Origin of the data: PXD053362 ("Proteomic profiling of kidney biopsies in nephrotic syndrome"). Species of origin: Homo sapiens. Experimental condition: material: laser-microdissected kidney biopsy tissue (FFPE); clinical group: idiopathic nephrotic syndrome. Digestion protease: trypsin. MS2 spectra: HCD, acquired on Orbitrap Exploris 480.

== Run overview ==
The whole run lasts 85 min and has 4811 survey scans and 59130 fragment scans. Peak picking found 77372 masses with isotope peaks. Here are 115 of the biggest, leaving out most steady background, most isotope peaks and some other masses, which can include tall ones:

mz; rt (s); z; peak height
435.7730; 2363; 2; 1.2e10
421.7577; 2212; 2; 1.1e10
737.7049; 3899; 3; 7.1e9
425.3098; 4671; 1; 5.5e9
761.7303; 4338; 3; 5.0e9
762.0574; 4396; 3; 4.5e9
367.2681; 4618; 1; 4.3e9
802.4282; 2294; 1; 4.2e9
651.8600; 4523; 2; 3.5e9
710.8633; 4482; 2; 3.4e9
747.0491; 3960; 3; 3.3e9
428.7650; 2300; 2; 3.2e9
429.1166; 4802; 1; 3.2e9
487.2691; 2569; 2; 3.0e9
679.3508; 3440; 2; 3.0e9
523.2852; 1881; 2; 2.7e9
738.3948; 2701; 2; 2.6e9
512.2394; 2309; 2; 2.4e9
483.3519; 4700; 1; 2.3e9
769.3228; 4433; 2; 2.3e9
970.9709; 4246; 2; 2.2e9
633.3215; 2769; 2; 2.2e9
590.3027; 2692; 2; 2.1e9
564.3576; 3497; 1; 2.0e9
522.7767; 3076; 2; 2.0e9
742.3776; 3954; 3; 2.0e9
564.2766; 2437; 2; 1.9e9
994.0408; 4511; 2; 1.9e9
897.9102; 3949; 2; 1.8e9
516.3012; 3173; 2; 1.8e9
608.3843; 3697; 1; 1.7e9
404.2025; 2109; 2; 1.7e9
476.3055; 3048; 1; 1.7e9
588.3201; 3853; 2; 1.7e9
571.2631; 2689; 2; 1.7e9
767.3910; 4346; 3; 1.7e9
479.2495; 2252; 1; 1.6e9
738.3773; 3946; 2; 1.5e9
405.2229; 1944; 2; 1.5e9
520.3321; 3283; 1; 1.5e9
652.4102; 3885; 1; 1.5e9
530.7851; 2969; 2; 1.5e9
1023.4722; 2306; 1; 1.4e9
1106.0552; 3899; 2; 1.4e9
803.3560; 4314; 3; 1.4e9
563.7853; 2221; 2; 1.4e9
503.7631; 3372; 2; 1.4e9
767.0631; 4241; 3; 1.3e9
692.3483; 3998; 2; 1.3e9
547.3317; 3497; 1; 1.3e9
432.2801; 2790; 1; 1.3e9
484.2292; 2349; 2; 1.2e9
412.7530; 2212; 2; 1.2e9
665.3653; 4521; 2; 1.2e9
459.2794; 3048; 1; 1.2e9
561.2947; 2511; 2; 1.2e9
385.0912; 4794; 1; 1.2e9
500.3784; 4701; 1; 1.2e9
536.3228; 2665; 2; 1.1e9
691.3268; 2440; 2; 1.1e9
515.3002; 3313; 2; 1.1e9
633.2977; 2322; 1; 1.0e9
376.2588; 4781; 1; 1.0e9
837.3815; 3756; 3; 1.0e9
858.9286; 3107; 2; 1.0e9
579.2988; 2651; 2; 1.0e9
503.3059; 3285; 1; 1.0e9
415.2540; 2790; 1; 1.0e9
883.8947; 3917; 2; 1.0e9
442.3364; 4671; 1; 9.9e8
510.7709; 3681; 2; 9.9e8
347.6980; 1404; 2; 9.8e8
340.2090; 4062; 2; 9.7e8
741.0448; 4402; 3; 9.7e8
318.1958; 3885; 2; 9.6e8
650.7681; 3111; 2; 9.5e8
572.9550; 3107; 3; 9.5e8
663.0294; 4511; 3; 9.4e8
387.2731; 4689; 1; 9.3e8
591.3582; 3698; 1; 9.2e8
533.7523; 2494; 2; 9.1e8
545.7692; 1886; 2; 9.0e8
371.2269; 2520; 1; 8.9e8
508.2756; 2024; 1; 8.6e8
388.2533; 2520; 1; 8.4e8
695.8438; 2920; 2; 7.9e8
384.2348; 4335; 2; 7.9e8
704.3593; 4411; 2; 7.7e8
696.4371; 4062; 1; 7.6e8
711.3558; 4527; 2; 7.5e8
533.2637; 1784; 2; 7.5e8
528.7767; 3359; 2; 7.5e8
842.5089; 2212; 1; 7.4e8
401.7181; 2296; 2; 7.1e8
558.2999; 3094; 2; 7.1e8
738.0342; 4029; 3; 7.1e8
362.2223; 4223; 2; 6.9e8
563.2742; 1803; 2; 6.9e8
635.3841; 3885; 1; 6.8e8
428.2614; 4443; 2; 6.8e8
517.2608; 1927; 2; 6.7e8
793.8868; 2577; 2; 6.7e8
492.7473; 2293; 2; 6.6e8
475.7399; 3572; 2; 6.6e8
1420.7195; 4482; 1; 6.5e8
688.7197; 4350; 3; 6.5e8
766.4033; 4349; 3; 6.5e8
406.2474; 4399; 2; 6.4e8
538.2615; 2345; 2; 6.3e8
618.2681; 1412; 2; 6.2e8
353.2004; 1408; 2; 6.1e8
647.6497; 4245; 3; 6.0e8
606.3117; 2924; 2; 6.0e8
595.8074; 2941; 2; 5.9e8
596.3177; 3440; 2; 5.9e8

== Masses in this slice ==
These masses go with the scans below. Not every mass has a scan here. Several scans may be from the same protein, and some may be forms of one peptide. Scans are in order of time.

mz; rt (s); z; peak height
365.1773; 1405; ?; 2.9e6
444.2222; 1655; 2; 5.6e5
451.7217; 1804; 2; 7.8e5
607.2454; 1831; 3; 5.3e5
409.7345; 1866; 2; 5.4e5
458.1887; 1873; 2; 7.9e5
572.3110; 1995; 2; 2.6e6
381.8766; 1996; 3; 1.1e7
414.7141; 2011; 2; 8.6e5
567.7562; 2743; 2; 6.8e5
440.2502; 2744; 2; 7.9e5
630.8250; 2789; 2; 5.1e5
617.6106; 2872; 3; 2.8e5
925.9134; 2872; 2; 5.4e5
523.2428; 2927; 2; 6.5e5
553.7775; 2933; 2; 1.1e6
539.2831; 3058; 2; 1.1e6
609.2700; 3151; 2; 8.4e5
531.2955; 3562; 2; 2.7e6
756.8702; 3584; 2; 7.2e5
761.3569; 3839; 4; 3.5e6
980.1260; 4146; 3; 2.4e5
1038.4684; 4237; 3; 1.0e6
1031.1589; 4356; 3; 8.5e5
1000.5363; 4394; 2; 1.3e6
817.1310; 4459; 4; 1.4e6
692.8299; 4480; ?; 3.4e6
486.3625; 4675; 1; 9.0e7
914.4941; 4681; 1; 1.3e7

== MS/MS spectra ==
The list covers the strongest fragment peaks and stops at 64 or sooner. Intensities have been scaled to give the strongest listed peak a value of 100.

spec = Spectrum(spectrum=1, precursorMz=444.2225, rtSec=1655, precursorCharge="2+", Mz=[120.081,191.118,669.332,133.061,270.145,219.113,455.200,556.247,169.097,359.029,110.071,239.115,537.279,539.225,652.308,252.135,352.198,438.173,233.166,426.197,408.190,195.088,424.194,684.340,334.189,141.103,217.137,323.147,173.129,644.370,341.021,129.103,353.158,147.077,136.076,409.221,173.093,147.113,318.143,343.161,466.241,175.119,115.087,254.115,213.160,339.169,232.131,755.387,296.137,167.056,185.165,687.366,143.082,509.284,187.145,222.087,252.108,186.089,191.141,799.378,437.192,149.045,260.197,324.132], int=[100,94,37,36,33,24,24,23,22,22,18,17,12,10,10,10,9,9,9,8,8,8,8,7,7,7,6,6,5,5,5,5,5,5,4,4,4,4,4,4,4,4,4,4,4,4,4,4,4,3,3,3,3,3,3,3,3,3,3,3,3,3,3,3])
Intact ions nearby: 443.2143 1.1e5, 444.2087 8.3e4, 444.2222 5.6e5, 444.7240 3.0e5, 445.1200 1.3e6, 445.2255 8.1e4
Likeliest peptide: AFITHGGAN
Reliability: 0.99
Competing matches: n/a
From: UDP-glucuronosyltransferase 2B7 (UGT2B7, P16662) (or a close relative)
Interpreted peaks: imm. F at 120.081; a2 at 191.118; y7 at 669.332; y1 at 133.061; b2 at 219.113; y5 at 455.200; y6 at 556.247; imm. H at 110.071; int. TH at 239.115; y6-NH3 at 539.225; y7-NH3 at 652.308; int. ITH at 352.198; y5-NH3 at 438.173; int. HG at 195.088; b7 at 684.340; int. ITH-H2O at 334.189; int. HGGA at 323.147; int. THGG at 353.158; int. ITHG at 409.221; y4 at 318.143; b8 at 755.387; int. THG at 296.137; int. HGG at 252.108; y2-H2O at 186.089; y8-NH3 at 799.378

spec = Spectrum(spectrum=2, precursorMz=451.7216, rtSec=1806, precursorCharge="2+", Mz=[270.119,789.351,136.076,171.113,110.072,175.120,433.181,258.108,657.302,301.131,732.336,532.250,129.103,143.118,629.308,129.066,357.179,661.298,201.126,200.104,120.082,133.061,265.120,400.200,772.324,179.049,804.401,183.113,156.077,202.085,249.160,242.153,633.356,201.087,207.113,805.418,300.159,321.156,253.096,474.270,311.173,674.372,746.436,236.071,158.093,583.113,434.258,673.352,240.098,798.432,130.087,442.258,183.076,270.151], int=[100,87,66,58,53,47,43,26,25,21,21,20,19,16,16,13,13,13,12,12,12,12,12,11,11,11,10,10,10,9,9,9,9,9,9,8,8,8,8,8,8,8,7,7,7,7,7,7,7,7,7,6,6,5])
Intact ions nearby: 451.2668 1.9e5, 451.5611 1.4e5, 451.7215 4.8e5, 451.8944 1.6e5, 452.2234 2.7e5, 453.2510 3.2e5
Likeliest peptide: IGAEVYHN
Reliability: 0.99
Competing matches: n/a
From: Alpha-enolase (ENO1, P06733)
Interpreted peaks: y2 at 270.119; y7 at 789.351; imm. Y at 136.076; b2 at 171.113; imm. H at 110.072; y3 at 433.181; int. GAE at 258.108; int. YH at 301.131; y6 at 732.336; y4 at 532.250; a2 at 143.118; int. GA at 129.066; int. GAEV at 357.179; y5 at 661.298; y1 at 133.061; int. VYH at 400.200; y7-NH3 at 772.324; b3 at 242.153; int. AE at 201.087; y2-NH3 at 253.096; int. GAE-H2O at 240.098; int. AE-H2O at 183.076

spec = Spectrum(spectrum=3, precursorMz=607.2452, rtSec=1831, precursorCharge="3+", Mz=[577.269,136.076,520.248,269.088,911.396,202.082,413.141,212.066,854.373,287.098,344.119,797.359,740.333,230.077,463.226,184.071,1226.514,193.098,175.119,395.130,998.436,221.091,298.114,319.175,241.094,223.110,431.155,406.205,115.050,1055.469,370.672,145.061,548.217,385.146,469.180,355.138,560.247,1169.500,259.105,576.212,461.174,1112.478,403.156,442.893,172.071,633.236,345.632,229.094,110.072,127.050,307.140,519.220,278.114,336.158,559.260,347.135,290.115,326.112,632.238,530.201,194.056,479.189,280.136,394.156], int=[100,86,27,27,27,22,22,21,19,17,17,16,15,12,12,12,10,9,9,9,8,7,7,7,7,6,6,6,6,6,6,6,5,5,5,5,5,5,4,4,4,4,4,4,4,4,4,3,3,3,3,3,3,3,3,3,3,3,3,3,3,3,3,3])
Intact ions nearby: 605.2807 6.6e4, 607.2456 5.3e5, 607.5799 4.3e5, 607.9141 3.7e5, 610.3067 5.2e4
Likeliest peptide: [Formyl]-GGSGGSYGGGGSGGGYGGGSGSR
Reliability: 0.70
Competing matches: GGS[Formyl]GGSYGGGGSGGGYGGGSGSR (confidence 0.10); GGSGGS[Formyl]YGGGGSGGGYGGGSGSR (confidence 0.05)
Same sequence; the site is what is uncertain.
From: Keratin, type I cytoskeletal 9 (KRT9, P35527) (or a close relative), a common contaminant
Interpreted peaks under the best match: y7 at 577.269; imm. Y at 136.076; y6 at 520.248; b4-H2O at 269.088; y11 at 911.396; a3 at 202.082; b6-H2O at 413.141; b3-H2O at 212.066; y10 at 854.373; b4 at 287.098; b5 at 344.119; y9 at 797.359; y8 at 740.333; b3 at 230.077; y5 at 463.226; y16 at 1226.514; int. YG-CO at 193.098; y1 at 175.119; y12 at 998.436; int. YG at 221.091; y3 at 319.175; y5-H2O(2+) at 223.110; b6 at 431.155; y4 at 406.205; a2 at 115.050; y13 at 1055.469; y8(2+) at 370.672; int. GS at 145.061; y14-NH3(2+) at 548.217; y7-NH3 at 560.247; y15 at 1169.500; a4 at 259.105; b7-H2O at 576.212; y14 at 1112.478; a6 at 403.156; int. GGG at 172.071; b8-H2O at 633.236; int. GGGG at 229.094; int. GS-H2O at 127.050; y13-H2O(2+) at 519.220; int. YGG at 278.114; y7-H2O at 559.260; b5-H2O at 326.112; y7-H2O(2+) at 280.136

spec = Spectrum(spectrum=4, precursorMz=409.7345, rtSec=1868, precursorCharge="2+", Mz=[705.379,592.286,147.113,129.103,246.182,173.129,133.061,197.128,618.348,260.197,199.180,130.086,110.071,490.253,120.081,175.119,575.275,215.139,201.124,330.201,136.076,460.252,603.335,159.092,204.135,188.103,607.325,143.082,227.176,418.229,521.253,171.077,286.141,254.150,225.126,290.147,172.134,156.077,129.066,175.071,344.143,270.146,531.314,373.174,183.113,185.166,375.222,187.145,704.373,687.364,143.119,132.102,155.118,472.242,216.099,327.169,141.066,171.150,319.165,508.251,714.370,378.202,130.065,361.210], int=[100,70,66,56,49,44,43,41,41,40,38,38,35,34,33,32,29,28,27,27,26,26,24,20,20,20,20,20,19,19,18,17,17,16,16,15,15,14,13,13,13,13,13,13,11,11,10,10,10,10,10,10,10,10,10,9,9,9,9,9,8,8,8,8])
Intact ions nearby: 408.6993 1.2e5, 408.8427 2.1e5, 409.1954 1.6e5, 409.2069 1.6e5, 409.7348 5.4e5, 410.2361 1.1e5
Likeliest peptide: LSKDEVK
Reliability: 0.99
Competing matches: n/a
From: Peptidyl-prolyl cis-trans isomerase FKBP14 (FKBP14, Q9NWM8)
Interpreted peaks: y6 at 705.379; y1 at 147.113; y1-H2O at 129.103; y2 at 246.182; a2 at 173.129; y5 at 618.348; y1-NH3 at 130.086; y4 at 490.253; b2 at 201.124; int. DEV at 344.143; int. KDE at 373.174; b2-H2O at 183.113; y3 at 375.222; y6-H2O at 687.364; y4-H2O at 472.242

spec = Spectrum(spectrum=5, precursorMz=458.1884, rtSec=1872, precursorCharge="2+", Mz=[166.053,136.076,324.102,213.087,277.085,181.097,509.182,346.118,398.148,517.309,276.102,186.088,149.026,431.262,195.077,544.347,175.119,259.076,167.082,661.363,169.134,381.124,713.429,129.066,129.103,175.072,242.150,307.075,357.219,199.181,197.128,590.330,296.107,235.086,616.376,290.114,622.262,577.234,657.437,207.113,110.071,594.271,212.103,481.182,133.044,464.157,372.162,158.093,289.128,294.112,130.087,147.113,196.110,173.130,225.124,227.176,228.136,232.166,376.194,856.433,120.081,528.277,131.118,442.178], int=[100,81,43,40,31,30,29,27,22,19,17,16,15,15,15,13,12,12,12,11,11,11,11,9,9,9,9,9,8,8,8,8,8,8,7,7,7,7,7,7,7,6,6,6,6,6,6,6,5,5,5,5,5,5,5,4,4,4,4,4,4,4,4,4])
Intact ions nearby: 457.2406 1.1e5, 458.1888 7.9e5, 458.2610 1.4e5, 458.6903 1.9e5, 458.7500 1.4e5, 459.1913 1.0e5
Likeliest peptide: YC[Carbamidomethyl]GQLQM[Oxidation]
Reliability: 0.98
Competing matches: n/a
From: Keratin, type I cytoskeletal 9 (KRT9, P35527) (or a close relative), a common contaminant
Interpreted peaks: y1 at 166.053; imm. Y at 136.076; b2 at 324.102; y2-NH3 at 277.085; b4 at 509.182; int. C[Carbamidomethyl]GQ at 346.118; y2-H2O at 276.102; b3 at 381.124; a2 at 296.107; b5 at 622.262; a5 at 594.271; imm. C(cam) at 133.044; y2 at 294.112; y5-CH4SO at 528.277

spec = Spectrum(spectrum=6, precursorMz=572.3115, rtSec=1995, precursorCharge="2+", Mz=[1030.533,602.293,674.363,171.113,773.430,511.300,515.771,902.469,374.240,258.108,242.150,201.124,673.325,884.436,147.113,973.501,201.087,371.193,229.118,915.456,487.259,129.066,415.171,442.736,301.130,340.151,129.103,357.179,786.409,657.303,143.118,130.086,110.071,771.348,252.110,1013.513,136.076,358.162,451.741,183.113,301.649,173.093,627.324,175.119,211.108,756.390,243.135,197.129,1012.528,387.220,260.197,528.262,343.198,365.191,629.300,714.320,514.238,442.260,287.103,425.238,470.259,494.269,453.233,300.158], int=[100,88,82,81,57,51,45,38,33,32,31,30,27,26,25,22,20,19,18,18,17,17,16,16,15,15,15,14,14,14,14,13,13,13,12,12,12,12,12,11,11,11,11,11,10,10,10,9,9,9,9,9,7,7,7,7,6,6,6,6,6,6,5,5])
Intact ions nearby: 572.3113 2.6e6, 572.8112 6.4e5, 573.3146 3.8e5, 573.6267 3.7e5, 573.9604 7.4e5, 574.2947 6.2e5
Relative to scan 2, this peptide measures about 241.18 Da heavier. Recurring here: scan 2's b2 and b3. Moved by the same mass: that scan's y1 to 374.240 (y3 here), y2 to 511.300 (y4 here), y3 to 674.363 (y5 here), y4 to 773.430 (y6 here), y5 to 902.469 (y7 here).
Likeliest peptide: IGAEVYHNLK
Reliability: 0.99
Competing matches: n/a
From: Alpha-enolase (ENO1, P06733)
Interpreted peaks: y9 at 1030.533; y5 at 674.363; b2 at 171.113; y6 at 773.430; y4 at 511.300; y9(2+) at 515.771; y7 at 902.469; y3 at 374.240; int. GAE at 258.108; b3 at 242.150; int. EV-CO at 201.124; y1 at 147.113; int. AE at 201.087; b4 at 371.193; int. EV at 229.118; y8(2+) at 487.259; int. GA at 129.066; int. YHN at 415.171; y7-H2O(2+) at 442.736; int. YH at 301.130; y1-H2O at 129.103; int. GAEV at 357.179; a2 at 143.118; y1-NH3 at 130.086; imm. H at 110.071; int. HN at 252.110; y9-NH3 at 1013.513; imm. Y at 136.076; y7(2+) at 451.741; int. AE-CO at 173.093; int. EV-H2O at 211.108; y9-H2O at 1012.528; y6(2+) at 387.220; y2 at 260.197; a4 at 343.198; int. HNL at 365.191; int. VYHN at 514.238; b5 at 470.259; y4-NH3 at 494.269; int. AEV at 300.158

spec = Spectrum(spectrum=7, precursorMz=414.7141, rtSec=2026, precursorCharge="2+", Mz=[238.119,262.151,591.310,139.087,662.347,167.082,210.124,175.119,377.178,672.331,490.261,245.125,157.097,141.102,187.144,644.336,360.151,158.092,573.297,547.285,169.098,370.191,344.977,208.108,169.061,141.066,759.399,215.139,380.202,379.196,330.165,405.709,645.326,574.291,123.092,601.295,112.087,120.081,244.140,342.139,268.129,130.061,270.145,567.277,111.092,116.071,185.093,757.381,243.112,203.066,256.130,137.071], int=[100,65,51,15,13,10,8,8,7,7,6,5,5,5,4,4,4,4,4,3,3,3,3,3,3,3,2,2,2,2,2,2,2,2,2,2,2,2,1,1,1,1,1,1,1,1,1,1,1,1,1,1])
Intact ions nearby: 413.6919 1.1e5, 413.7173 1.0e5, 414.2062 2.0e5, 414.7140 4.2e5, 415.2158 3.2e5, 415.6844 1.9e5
Likeliest peptide: S[Dehydrated]PAIDSTR
Reliability: 0.85
Competing matches: n/a
From: RB1-inducible coiled-coil protein 1 (RB1CC1, Q8TDY2)
Interpreted peaks: b3 at 238.119; y5 at 591.310; a2 at 139.087; y6 at 662.347; b2 at 167.082; a3 at 210.124; y1 at 175.119; int. PA-CO at 141.102; y6-H2O at 644.336; y1-NH3 at 158.092; y5-H2O at 573.297; int. PA at 169.098; y7 at 759.399; y7(2+) at 380.202; parent-H2O(2+) at 405.709; y6-NH3 at 645.326; imm. R-NH3 at 112.087; int. DS at 203.066

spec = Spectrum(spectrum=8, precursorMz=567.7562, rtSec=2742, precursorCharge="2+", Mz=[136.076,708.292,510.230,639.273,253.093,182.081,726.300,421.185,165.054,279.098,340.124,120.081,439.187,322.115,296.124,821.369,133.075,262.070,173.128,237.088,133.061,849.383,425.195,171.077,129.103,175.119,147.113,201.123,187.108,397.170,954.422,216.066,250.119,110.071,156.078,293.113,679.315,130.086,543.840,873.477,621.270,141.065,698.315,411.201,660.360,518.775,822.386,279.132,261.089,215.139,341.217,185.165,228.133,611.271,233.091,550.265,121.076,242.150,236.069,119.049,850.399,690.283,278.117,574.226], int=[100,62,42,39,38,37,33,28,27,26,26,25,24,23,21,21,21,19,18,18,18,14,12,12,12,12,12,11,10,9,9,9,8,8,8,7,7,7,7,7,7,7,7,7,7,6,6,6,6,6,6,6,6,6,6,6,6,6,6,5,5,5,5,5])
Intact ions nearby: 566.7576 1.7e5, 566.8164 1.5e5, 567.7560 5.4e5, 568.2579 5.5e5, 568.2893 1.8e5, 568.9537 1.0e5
Likeliest peptide: DHSVAESLNY
Reliability: 0.99
Competing matches: n/a
From: Delta(3,5)-Delta(2,4)-dienoyl-CoA isomerase, mitochondrial (ECH1, Q13011)
Interpreted peaks: imm. Y at 136.076; b7-H2O at 708.292; b5 at 510.230; b6 at 639.273; b2 at 253.093; y1 at 182.081; b7 at 726.300; b4-H2O at 421.185; y2-NH3 at 279.098; b3 at 340.124; b3-H2O at 322.115; y2 at 296.124; int. SL-CO at 173.128; int. SL at 201.123; int. SV at 187.108; imm. H at 110.071; int. LN at 228.133

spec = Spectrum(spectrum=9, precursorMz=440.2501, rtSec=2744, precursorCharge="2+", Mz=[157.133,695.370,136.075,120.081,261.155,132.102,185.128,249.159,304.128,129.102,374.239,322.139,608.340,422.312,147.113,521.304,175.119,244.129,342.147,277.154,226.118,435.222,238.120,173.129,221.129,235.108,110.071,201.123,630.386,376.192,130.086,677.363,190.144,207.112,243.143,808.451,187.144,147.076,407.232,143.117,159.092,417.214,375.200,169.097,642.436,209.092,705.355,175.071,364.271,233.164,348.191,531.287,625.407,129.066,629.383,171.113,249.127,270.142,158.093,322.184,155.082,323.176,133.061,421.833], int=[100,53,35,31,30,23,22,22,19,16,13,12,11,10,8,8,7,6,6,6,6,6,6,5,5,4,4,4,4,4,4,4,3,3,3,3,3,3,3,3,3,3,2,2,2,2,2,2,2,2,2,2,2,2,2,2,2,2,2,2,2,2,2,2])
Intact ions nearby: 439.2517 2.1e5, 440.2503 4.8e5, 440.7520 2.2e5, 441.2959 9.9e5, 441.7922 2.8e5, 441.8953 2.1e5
Likeliest peptide: ALSSFLNK
Reliability: 0.99
Competing matches: n/a
From: Lysophospholipase-like protein 1 (LYPLAL1, Q5VWZ2)
Interpreted peaks: a2 at 157.133; y6 at 695.370; imm. F at 120.081; y2 at 261.155; b2 at 185.128; int. SSF-H2O at 304.128; y1-H2O at 129.102; y3 at 374.239; int. SSF at 322.139; y5 at 608.340; y1 at 147.113; y4 at 521.304; y2-NH3 at 244.129; int. LSSF at 435.222; int. LS-CO at 173.129; int. SF at 235.108; int. LS at 201.123; y1-NH3 at 130.086; y6-H2O at 677.363; int. SF-CO at 207.112; y2-H2O at 243.143; y7 at 808.451; int. SS-CO at 147.076; int. FLN at 375.200; int. SS at 175.071; y6(2+) at 348.191

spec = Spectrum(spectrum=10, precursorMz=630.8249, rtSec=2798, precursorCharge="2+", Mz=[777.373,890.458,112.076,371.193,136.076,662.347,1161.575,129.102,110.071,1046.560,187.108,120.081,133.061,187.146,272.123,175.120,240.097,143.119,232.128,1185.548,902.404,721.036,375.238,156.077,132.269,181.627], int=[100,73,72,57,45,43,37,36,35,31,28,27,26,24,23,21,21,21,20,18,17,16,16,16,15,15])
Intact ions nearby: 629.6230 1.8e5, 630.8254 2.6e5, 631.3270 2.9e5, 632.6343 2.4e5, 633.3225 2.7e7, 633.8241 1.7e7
Likeliest peptide: VDK[Formyl]LDASESLR
Reliability: 0.85
Competing matches: n/a
From: Clathrin heavy chain 1 (CLTC, Q00610)
Interpreted peaks: y7 at 777.373; y8 at 890.458; b3 at 371.193; y6 at 662.347; y10 at 1161.575; a2 at 187.108; int. DK[Formyl] at 272.123; y1 at 175.120; y3 at 375.238

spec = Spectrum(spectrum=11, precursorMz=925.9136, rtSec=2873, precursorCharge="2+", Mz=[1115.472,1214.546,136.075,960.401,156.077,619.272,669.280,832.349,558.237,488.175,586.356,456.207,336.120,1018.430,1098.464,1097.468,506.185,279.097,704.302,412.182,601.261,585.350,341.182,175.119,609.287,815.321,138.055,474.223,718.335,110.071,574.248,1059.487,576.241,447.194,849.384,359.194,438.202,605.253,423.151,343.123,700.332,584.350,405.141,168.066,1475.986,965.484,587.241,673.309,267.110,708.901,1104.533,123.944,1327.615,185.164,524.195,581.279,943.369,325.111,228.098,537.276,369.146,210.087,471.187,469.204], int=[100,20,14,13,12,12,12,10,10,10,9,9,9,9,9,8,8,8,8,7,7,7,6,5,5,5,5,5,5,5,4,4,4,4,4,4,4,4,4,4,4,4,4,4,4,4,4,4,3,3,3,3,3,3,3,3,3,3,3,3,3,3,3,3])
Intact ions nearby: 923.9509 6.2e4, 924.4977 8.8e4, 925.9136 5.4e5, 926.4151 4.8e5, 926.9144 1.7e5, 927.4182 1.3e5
Likeliest peptide: YDGSTIVPGEQGAEYQH
Reliability: 0.99
Competing matches: n/a
From: Coactosin-like protein (COTL1, Q14019)
Interpreted peaks: y10 at 1115.472; y11 at 1214.546; imm. Y at 136.075; y1 at 156.077; b6-H2O at 619.272; y7 at 832.349; y10(2+) at 558.237; b3 at 336.120; y9 at 1018.430; y10-NH3 at 1098.464; y10-H2O at 1097.468; b5-H2O at 506.185; b2 at 279.097; y6 at 704.302; int. PGEQ at 412.182; y7-NH3 at 815.321; b7-H2O at 718.335; imm. H at 110.071; y4 at 576.241; y3 at 447.194; int. GSTI at 359.194; b4 at 423.151; b4-H2O at 405.141; y2-NH3 at 267.110; y12 at 1327.615; b5 at 524.195; int. PGEQG at 469.204

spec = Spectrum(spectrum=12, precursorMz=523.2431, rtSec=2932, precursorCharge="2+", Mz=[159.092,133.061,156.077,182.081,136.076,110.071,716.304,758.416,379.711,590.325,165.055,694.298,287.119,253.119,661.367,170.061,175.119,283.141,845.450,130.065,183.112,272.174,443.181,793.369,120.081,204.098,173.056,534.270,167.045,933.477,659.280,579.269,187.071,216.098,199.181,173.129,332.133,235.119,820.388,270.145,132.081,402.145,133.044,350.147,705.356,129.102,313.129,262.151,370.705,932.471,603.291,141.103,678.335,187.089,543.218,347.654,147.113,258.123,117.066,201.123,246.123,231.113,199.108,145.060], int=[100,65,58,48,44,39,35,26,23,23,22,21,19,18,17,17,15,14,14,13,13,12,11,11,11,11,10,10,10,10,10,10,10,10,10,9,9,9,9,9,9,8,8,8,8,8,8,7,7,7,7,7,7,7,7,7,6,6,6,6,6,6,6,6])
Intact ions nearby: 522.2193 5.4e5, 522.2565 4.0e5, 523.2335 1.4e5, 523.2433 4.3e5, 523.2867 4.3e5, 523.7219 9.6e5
Likeliest peptide: DPHLAC[Carbamidomethyl]VAY
Reliability: 0.99
Competing matches: n/a
From: Clathrin heavy chain 1 (CLTC, Q00610) (or a close relative)
Interpreted peaks: y1 at 182.081; imm. Y at 136.076; imm. H at 110.071; b6 at 694.298; y2 at 253.119; b7 at 793.369; b5 at 534.270; int. PHLAC[Carbamidomethyl] at 579.269; b3-H2O at 332.133; imm. C(cam) at 133.044; b3 at 350.147; b6(2+) at 347.654

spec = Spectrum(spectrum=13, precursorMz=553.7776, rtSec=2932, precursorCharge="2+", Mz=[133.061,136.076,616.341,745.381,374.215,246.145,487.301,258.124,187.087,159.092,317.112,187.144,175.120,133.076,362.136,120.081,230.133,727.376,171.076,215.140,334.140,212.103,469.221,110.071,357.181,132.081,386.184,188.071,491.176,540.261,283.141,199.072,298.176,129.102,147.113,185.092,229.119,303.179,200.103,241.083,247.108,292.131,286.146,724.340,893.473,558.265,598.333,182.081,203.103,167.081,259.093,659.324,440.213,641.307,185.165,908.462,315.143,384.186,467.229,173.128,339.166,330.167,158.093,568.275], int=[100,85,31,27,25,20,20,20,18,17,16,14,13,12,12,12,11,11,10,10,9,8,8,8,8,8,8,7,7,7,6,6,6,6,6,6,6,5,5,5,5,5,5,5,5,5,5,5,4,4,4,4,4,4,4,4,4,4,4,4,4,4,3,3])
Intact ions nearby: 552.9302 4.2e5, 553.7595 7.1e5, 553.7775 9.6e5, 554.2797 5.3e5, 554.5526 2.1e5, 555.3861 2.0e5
Likeliest peptide: AWQTATTTLN
Reliability: 0.99
Competing matches: n/a
From: Delta-aminolevulinic acid dehydratase (ALAD, P13716)
Interpreted peaks: y1 at 133.061; y2 at 246.145; b2 at 258.124; imm. W at 159.092; a2 at 230.133; b4-H2O at 469.221; b3 at 386.184; b5-H2O at 540.261; y2-NH3 at 229.119; b5 at 558.265; b6 at 659.324; b6-H2O at 641.307; y3-NH3 at 330.167

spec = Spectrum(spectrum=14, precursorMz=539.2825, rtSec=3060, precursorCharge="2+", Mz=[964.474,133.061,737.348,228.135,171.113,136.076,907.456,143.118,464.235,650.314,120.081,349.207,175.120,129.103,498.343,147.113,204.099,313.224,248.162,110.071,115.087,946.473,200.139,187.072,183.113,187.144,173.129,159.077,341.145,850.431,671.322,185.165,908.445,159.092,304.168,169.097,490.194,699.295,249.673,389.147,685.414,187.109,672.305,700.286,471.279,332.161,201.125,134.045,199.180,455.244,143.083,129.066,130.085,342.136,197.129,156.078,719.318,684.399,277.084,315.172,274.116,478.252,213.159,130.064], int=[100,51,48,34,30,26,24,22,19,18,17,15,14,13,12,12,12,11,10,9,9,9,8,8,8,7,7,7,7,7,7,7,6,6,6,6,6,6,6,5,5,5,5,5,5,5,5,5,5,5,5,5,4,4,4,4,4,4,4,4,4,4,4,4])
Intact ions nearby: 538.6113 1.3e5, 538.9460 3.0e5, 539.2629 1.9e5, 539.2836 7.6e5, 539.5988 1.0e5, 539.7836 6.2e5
Likeliest peptide: IGGLSWDTTK
Reliability: 0.99
Competing matches: n/a
From: Heterogeneous nuclear ribonucleoprotein D0 (HNRNPD, Q14103)
Interpreted peaks: y9 at 964.474; y6 at 737.348; b3 at 228.135; b2 at 171.113; y8 at 907.456; a2 at 143.118; y4 at 464.235; y5 at 650.314; y3 at 349.207; y1-H2O at 129.103; y1 at 147.113; y2 at 248.162; a3 at 200.139; int. LS-H2O at 183.113; int. LS-CO at 173.129; y7 at 850.431; imm. W at 159.092; int. SWDT at 490.194; int. SWD at 389.147; int. LS at 201.125; y1-NH3 at 130.085; int. SW at 274.116

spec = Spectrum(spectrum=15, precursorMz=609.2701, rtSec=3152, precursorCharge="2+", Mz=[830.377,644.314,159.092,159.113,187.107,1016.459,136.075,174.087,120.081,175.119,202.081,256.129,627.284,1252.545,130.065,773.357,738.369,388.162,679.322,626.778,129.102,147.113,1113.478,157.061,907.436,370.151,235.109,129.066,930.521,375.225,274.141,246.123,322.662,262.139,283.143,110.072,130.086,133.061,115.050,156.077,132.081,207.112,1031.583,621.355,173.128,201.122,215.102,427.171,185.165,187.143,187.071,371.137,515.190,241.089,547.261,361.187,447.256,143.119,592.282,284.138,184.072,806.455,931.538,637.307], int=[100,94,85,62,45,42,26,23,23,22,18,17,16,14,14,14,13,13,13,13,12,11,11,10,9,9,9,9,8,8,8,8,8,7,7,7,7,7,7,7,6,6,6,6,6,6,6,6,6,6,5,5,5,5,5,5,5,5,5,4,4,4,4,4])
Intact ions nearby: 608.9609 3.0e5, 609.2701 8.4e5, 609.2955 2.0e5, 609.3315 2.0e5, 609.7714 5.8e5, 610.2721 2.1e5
Likeliest peptide: NSWGEPWGER
Reliability: 0.99
Competing matches: n/a
From: Cathepsin Z (CTSZ, Q9UBR2)
Interpreted peaks: y7 at 830.377; y5 at 644.314; imm. W at 159.092; y8 at 1016.459; a2 at 174.087; y1 at 175.119; b2 at 202.081; y5-NH3 at 627.284; y6 at 773.357; b3 at 388.162; b3-H2O at 370.151; y5(2+) at 322.662; b4-H2O at 427.171; int. GE at 187.071; b3-NH3 at 371.137; y4 at 547.261; y3 at 361.187; int. PW at 284.138; b2-H2O at 184.072

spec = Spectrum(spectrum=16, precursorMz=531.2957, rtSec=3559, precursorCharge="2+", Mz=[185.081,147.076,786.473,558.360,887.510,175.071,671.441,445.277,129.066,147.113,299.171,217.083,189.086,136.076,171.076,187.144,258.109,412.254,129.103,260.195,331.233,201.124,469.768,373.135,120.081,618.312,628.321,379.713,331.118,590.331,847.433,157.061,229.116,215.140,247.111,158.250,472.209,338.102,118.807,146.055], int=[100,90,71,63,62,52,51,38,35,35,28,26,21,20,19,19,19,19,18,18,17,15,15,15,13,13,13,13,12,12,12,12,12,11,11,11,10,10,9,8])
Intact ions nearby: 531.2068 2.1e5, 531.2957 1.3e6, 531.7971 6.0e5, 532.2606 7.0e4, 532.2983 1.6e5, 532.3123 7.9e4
Likeliest peptide: SSTDLLNALK
Reliability: 0.99
Competing matches: n/a
From: UDP-glucuronosyltransferase 2B7 (UGT2B7, P16662) (or a close relative)
Interpreted peaks: a2 at 147.076; y7 at 786.473; y5 at 558.360; y8 at 887.510; b2 at 175.071; y6 at 671.441; y4 at 445.277; y1 at 147.113; int. LNA at 299.171; int. TD at 217.083; int. ST at 189.086; int. ST-H2O at 171.076; b3-H2O at 258.109; int. LLNA at 412.254; y1-H2O at 129.103; y2 at 260.195; y3 at 331.233; int. DL-CO at 201.124; b4-H2O at 373.135; b2-H2O at 157.061; int. DL at 229.116

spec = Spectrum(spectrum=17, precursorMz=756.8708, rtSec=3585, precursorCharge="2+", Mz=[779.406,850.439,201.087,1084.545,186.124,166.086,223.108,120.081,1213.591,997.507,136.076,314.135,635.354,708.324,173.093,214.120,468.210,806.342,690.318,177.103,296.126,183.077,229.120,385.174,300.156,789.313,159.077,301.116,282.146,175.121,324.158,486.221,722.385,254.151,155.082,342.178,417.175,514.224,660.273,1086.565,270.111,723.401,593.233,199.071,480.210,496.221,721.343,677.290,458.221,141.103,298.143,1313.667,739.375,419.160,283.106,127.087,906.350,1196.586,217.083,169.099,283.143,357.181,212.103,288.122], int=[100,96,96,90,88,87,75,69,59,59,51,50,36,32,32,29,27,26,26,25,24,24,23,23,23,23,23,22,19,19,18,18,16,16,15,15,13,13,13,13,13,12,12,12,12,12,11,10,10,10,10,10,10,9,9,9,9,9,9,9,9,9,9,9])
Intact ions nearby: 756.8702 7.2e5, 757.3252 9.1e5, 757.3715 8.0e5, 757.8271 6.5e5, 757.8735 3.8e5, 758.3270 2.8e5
Likeliest peptide: EAVESFAGSPLSYR
Reliability: 0.99
Competing matches: n/a
From: Pyruvate kinase PKLR (PKLR, P30613)
Interpreted peaks: y7 at 779.406; y8 at 850.439; b2 at 201.087; y10 at 1084.545; imm. F at 120.081; y11 at 1213.591; y9 at 997.507; imm. Y at 136.076; y5 at 635.354; a2 at 173.093; b2-H2O at 183.077; int. VE at 229.120; b3 at 300.156; b3-H2O at 282.146; y1 at 175.121; y6 at 722.385; int. ES-H2O at 199.071; int. ES at 217.083

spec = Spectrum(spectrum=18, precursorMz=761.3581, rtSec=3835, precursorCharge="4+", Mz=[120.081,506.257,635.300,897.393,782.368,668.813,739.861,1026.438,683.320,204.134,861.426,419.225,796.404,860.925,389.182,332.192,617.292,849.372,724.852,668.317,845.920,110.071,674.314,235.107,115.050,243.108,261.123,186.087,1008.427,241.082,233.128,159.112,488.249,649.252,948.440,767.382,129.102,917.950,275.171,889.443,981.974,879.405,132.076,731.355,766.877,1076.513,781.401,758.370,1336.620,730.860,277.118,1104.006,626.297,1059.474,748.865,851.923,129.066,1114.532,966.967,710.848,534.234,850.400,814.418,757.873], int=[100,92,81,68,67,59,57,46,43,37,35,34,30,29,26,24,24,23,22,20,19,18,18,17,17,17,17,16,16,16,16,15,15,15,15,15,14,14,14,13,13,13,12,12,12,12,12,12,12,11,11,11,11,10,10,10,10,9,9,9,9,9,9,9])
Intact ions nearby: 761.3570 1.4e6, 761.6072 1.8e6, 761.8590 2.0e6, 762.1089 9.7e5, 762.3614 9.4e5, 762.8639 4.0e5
Likeliest peptide: LEK[Hex]EIETYHNLLEGGQEDFESSGAGK
Reliability: 0.40
Competing matches: n/a
From: Keratin, type I cytoskeletal 9 (KRT9, P35527) (or a close relative), a common contaminant, if the peptide is right
Interpreted peaks: imm. F at 120.081; y6 at 506.257; y7 at 635.300; y9 at 897.393; y8 at 782.368; y10 at 1026.438; y2 at 204.134; y5 at 419.225; y4 at 332.192; y7-H2O at 617.292; imm. H at 110.071; int. GG at 115.050; int. GGQ at 243.108; int. GQ at 186.087; y10-H2O at 1008.427; y6-H2O at 488.249; b11(2+) iso1 at 767.382; y1-H2O at 129.102; y3 at 275.171; b11(2+) at 766.877; b11-H2O(2+) iso1 at 758.370; int. FE at 277.118; int. GA at 129.066; b12-H2O(2+) at 814.418; b11-H2O(2+) at 757.873

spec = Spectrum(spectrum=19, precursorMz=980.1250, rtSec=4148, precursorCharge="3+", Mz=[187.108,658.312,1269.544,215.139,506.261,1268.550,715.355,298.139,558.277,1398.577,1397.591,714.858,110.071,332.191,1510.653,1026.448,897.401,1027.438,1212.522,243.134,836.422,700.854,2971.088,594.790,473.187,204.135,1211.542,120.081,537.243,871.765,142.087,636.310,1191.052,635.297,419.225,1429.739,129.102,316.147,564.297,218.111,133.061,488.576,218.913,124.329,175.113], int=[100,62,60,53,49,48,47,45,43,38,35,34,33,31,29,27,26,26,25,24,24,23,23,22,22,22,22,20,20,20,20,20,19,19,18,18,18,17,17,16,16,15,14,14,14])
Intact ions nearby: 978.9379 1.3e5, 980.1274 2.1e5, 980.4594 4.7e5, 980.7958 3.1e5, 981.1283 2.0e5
Likeliest peptide: LEK[Carboxymethyl]EIETYHNLLEGGQEDFESSGAGK
Reliability: 0.75
Competing matches: n/a
From: Keratin, type I cytoskeletal 9 (KRT9, P35527) (or a close relative), a common contaminant, if the peptide is right
Interpreted peaks: y2-NH3 at 187.108; b10(2+) at 658.312; y13 iso1 at 1269.544; a2 at 215.139; y6 at 506.261; y13 at 1268.550; b11(2+) iso1 at 715.355; b4 at 558.277; y14 at 1397.591; b11(2+) at 714.858; imm. H at 110.071; y4 at 332.191; y15 at 1510.653; y10 at 1026.448; y9 at 897.401; b2 at 243.134; y2 at 204.135; y12 at 1211.542; imm. F at 120.081; y22(2+) at 1191.052; y7 at 635.297; y5 at 419.225; y1-H2O at 129.102

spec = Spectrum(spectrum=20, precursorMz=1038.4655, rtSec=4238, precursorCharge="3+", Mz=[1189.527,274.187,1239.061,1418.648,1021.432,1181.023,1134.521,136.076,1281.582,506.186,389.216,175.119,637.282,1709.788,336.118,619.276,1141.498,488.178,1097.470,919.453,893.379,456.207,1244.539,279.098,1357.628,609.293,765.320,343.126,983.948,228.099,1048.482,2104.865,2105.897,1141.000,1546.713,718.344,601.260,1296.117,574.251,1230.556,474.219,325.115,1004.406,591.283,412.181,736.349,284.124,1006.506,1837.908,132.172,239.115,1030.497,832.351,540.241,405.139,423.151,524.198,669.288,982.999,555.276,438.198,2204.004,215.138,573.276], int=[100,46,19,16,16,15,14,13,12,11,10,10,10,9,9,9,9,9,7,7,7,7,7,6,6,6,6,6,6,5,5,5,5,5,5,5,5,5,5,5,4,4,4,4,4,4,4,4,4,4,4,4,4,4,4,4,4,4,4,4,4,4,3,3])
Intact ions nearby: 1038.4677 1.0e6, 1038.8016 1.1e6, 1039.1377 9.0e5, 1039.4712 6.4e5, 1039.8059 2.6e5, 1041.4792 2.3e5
Against scan 11, the neutral mass is about 1262.56 Da heavier. The peaks in common include scan 11's b2, b3, b4 and b5. Moved by the same mass, divided by the ion's charge: scan 11's y1 to 1418.648 (y11 here), y10(2+) to 1189.527 (y20(2+) here).
Likeliest peptide: YDGSTIVPGEQGAEYQHFIQQC[Carbamidomethyl]TDDVR
Reliability: 0.99
Competing matches: n/a
From: Coactosin-like protein (COTL1, Q14019)
Interpreted peaks: y20(2+) at 1189.527; y2 at 274.187; y21(2+) at 1239.061; y11 at 1418.648; y8 at 1021.432; y20-NH3(2+) at 1181.023; y9 at 1134.521; imm. Y at 136.076; y10 at 1281.582; b5-H2O at 506.186; y3 at 389.216; y1 at 175.119; b6 at 637.282; b3 at 336.118; b6-H2O at 619.276; y19(2+) iso1 at 1141.498; y7 at 893.379; b2 at 279.098; y6 at 765.320; y16(2+) at 983.948; y19(2+) at 1141.000; y12 at 1546.713; b7-H2O at 718.344; y21-NH3(2+) at 1230.556; y8-NH3 at 1004.406; int. PGEQ at 412.181; b7 at 736.349; int. PGE at 284.124; int. PGEQGA at 540.241; b4-H2O at 405.139; b4 at 423.151; b5 at 524.198; b20-NH3 at 2204.004; int. TI at 215.138

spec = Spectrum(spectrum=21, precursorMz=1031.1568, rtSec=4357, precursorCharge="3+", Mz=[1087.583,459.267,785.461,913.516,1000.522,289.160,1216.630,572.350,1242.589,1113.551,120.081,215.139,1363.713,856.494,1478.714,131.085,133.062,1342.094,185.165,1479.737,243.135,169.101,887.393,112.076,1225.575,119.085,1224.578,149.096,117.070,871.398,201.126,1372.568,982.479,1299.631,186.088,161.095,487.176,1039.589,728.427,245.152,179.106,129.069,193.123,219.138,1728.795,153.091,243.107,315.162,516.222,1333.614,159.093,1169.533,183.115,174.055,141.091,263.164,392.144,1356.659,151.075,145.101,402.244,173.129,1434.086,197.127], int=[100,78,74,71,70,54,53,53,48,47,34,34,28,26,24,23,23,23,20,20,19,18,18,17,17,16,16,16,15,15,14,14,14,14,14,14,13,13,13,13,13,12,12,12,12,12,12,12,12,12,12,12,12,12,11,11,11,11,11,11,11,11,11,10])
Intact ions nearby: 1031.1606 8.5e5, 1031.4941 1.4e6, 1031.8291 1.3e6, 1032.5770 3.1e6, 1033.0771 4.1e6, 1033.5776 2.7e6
Likeliest peptide: EIETYHNLLEGGQEDFESSGAGK[Formyl]IGLGGR
Reliability: 0.90
Competing matches: n/a
From: Keratin, type I cytoskeletal 9 (KRT9, P35527) (or a close relative), a common contaminant
Interpreted peaks: y12 at 1087.583; y5 at 459.267; y8 at 785.461; y10 at 913.516; y3 at 289.160; y13 at 1216.630; y6 at 572.350; b10 at 1242.589; b9 at 1113.551; imm. F at 120.081; a2 at 215.139; y14 at 1363.713; y9 at 856.494; y15 at 1478.714; b2 at 243.135; b7 at 887.393; b10-NH3 at 1225.575; b10-H2O at 1224.578; b8-H2O at 982.479; b11 at 1299.631; int. GQ at 186.088; y7 at 728.427; b15 at 1728.795; int. GGQ at 243.107; int. TYHN at 516.222; int. EDF at 392.144; b12 at 1356.659; y4 at 402.244

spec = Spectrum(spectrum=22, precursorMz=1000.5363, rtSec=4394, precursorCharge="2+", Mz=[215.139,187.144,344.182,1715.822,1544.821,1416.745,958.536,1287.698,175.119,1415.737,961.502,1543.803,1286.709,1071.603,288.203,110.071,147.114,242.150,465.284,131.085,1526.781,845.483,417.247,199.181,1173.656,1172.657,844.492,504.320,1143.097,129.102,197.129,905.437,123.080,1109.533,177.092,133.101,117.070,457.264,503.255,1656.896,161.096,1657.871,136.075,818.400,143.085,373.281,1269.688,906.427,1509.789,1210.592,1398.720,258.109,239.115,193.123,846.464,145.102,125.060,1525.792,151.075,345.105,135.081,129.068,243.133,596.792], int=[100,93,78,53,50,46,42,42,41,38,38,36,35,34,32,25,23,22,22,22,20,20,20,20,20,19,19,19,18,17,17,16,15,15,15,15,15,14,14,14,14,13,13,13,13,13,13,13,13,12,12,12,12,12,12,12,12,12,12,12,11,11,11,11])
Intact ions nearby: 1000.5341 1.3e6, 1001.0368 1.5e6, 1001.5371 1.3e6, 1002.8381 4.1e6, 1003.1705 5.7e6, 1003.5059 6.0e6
Likeliest peptide: TIEIQENTLNSNLLEIR
Reliability: 0.99
Competing matches: n/a
From: Desmoglein-1 (DSG1, Q02413), a common contaminant
Interpreted peaks: b2 at 215.139; a2 at 187.144; b3 at 344.182; y12 iso1 at 1416.745; y8 at 958.536; y1 at 175.119; y12 at 1415.737; y13 at 1543.803; y11 at 1286.709; y9 at 1071.603; y2 at 288.203; int. IQ at 242.150; y13-NH3 at 1526.781; y3 at 417.247; y10 iso1 at 1173.656; y10 at 1172.657; y7 at 844.492; b2-H2O at 197.129; b4 at 457.264; y14 at 1656.896; y11-NH3 at 1269.688; y12-NH3 at 1398.720; int. QE at 258.109; y13-H2O at 1525.792; int. IE at 243.133

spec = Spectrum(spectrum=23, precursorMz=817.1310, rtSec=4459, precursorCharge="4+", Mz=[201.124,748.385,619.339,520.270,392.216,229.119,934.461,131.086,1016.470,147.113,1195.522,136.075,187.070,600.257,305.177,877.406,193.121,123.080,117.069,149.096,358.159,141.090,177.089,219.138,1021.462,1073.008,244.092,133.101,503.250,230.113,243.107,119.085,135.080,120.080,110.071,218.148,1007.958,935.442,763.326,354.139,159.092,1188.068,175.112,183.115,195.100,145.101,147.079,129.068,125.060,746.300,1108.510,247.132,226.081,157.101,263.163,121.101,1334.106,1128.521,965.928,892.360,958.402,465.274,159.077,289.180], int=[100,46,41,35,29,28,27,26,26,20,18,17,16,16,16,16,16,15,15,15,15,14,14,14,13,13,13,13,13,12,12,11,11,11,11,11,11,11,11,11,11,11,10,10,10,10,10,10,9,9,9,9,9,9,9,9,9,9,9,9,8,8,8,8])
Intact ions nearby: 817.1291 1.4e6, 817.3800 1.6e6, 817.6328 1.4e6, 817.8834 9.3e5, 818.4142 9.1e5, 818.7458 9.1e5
Likeliest peptide: DIENQYETQITQIEHEVSSSGQ[Deamidated]EVQSSAK
Reliability: 0.95
Competing matches: n/a
From: Keratin, type I cytoskeletal 9 (KRT9, P35527) (or a close relative), a common contaminant
Interpreted peaks: a2 at 201.124; y7 at 748.385; y6 at 619.339; y5 at 520.270; y4 at 392.216; b2 at 229.119; y9 at 934.461; y19(2+) at 1016.470; y1 at 147.113; y12 at 1195.522; imm. Y at 136.075; int. GQ[Deamidated] at 187.070; b5 at 600.257; y3 at 305.177; y8 at 877.406; b3 at 358.159; y10 at 1021.462; y20(2+) at 1073.008; int. EN at 244.092; y5-NH3 at 503.250; int. TQ at 230.113; int. NQ at 243.107; imm. H at 110.071; y2 at 218.148; y19-NH3(2+) at 1007.958; b6 at 763.326; b6-NH3 at 746.300; y11 at 1108.510; int. EN-H2O at 226.081; y21-NH3(2+) at 1128.521; b7 at 892.360; int. SA at 159.077

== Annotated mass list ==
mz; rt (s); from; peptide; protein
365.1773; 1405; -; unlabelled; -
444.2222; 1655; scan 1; AFITHGGAN; UGT2B7 (or a close relative)
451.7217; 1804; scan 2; IGAEVYHN; ENO1
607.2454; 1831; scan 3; [Formyl]-GGSGGSYGGGGSGGGYGGGSGSR (site uncertain); KRT9 (or a close relative), a contaminant
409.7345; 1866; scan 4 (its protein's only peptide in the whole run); LSKDEVK; FKBP14 (rests on one peptide)
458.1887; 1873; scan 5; YC[Carbamidomethyl]GQLQM[Oxidation]; KRT9 (or a close relative), a contaminant
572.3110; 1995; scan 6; IGAEVYHNLK; ENO1
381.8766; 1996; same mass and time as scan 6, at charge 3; IGAEVYHNLK; ENO1
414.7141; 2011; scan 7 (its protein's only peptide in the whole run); S[Dehydrated]PAIDSTR; RB1CC1 (rests on one peptide)
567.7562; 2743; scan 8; DHSVAESLNY; ECH1
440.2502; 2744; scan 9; ALSSFLNK; LYPLAL1
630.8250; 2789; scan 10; VDK[Formyl]LDASESLR; CLTC
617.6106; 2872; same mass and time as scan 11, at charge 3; YDGSTIVPGEQGAEYQH; COTL1
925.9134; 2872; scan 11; YDGSTIVPGEQGAEYQH; COTL1
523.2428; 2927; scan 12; DPHLAC[Carbamidomethyl]VAY; CLTC (or a close relative)
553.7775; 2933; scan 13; AWQTATTTLN; ALAD
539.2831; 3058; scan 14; IGGLSWDTTK; HNRNPD
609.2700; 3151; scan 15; NSWGEPWGER; CTSZ
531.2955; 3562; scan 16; SSTDLLNALK; UGT2B7 (or a close relative)
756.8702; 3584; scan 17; EAVESFAGSPLSYR; PKLR
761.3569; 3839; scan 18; LEK[Hex]EIETYHNLLEGGQEDFESSGAGK (only a guess); KRT9 (or a close relative), a contaminant, if the peptide is right
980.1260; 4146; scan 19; LEK[Carboxymethyl]EIETYHNLLEGGQEDFESSGAGK (uncertain); KRT9 (or a close relative), a contaminant, if the peptide is right
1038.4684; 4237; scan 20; YDGSTIVPGEQGAEYQHFIQQC[Carbamidomethyl]TDDVR; COTL1
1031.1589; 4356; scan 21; EIETYHNLLEGGQEDFESSGAGK[Formyl]IGLGGR; KRT9 (or a close relative), a contaminant
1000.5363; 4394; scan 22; TIEIQENTLNSNLLEIR; DSG1, a contaminant
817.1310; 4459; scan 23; DIENQYETQITQIEHEVSSSGQ[Deamidated]EVQSSAK; KRT9 (or a close relative), a contaminant
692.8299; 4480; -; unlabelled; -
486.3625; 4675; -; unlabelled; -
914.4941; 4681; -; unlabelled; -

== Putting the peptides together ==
- Scans 1 and 16: 2 peptides of UDP-glucuronosyltransferase 2B7 (UGT2B7, P16662). These scans cover residues 370-378 and 421-430 of its 529 residues. Each could also come from a close relative.
- Scans 2 and 6: 2 peptides of Alpha-enolase (ENO1, P06733). These scans cover residues 184-193 of its 434 residues.
- Scans 3, 5, 21 and 23: 4 peptides of Keratin, type I cytoskeletal 9 (KRT9, P35527), a common contaminant. These scans cover residues 340-368, 405-411, 450-478 and 491-513 of its 623 residues. Scans 18 and 19 may belong here too.
- Scans 10 and 12: 2 peptides of Clathrin heavy chain 1 (CLTC, Q00610). These scans cover residues 913-921 and 1610-1620 of its 1675 residues. 1 of the peptides could also come from a close relative.
- Scans 11 and 20: 2 peptides of Coactosin-like protein (COTL1, Q14019). These scans cover residues 31-57 of its 142 residues.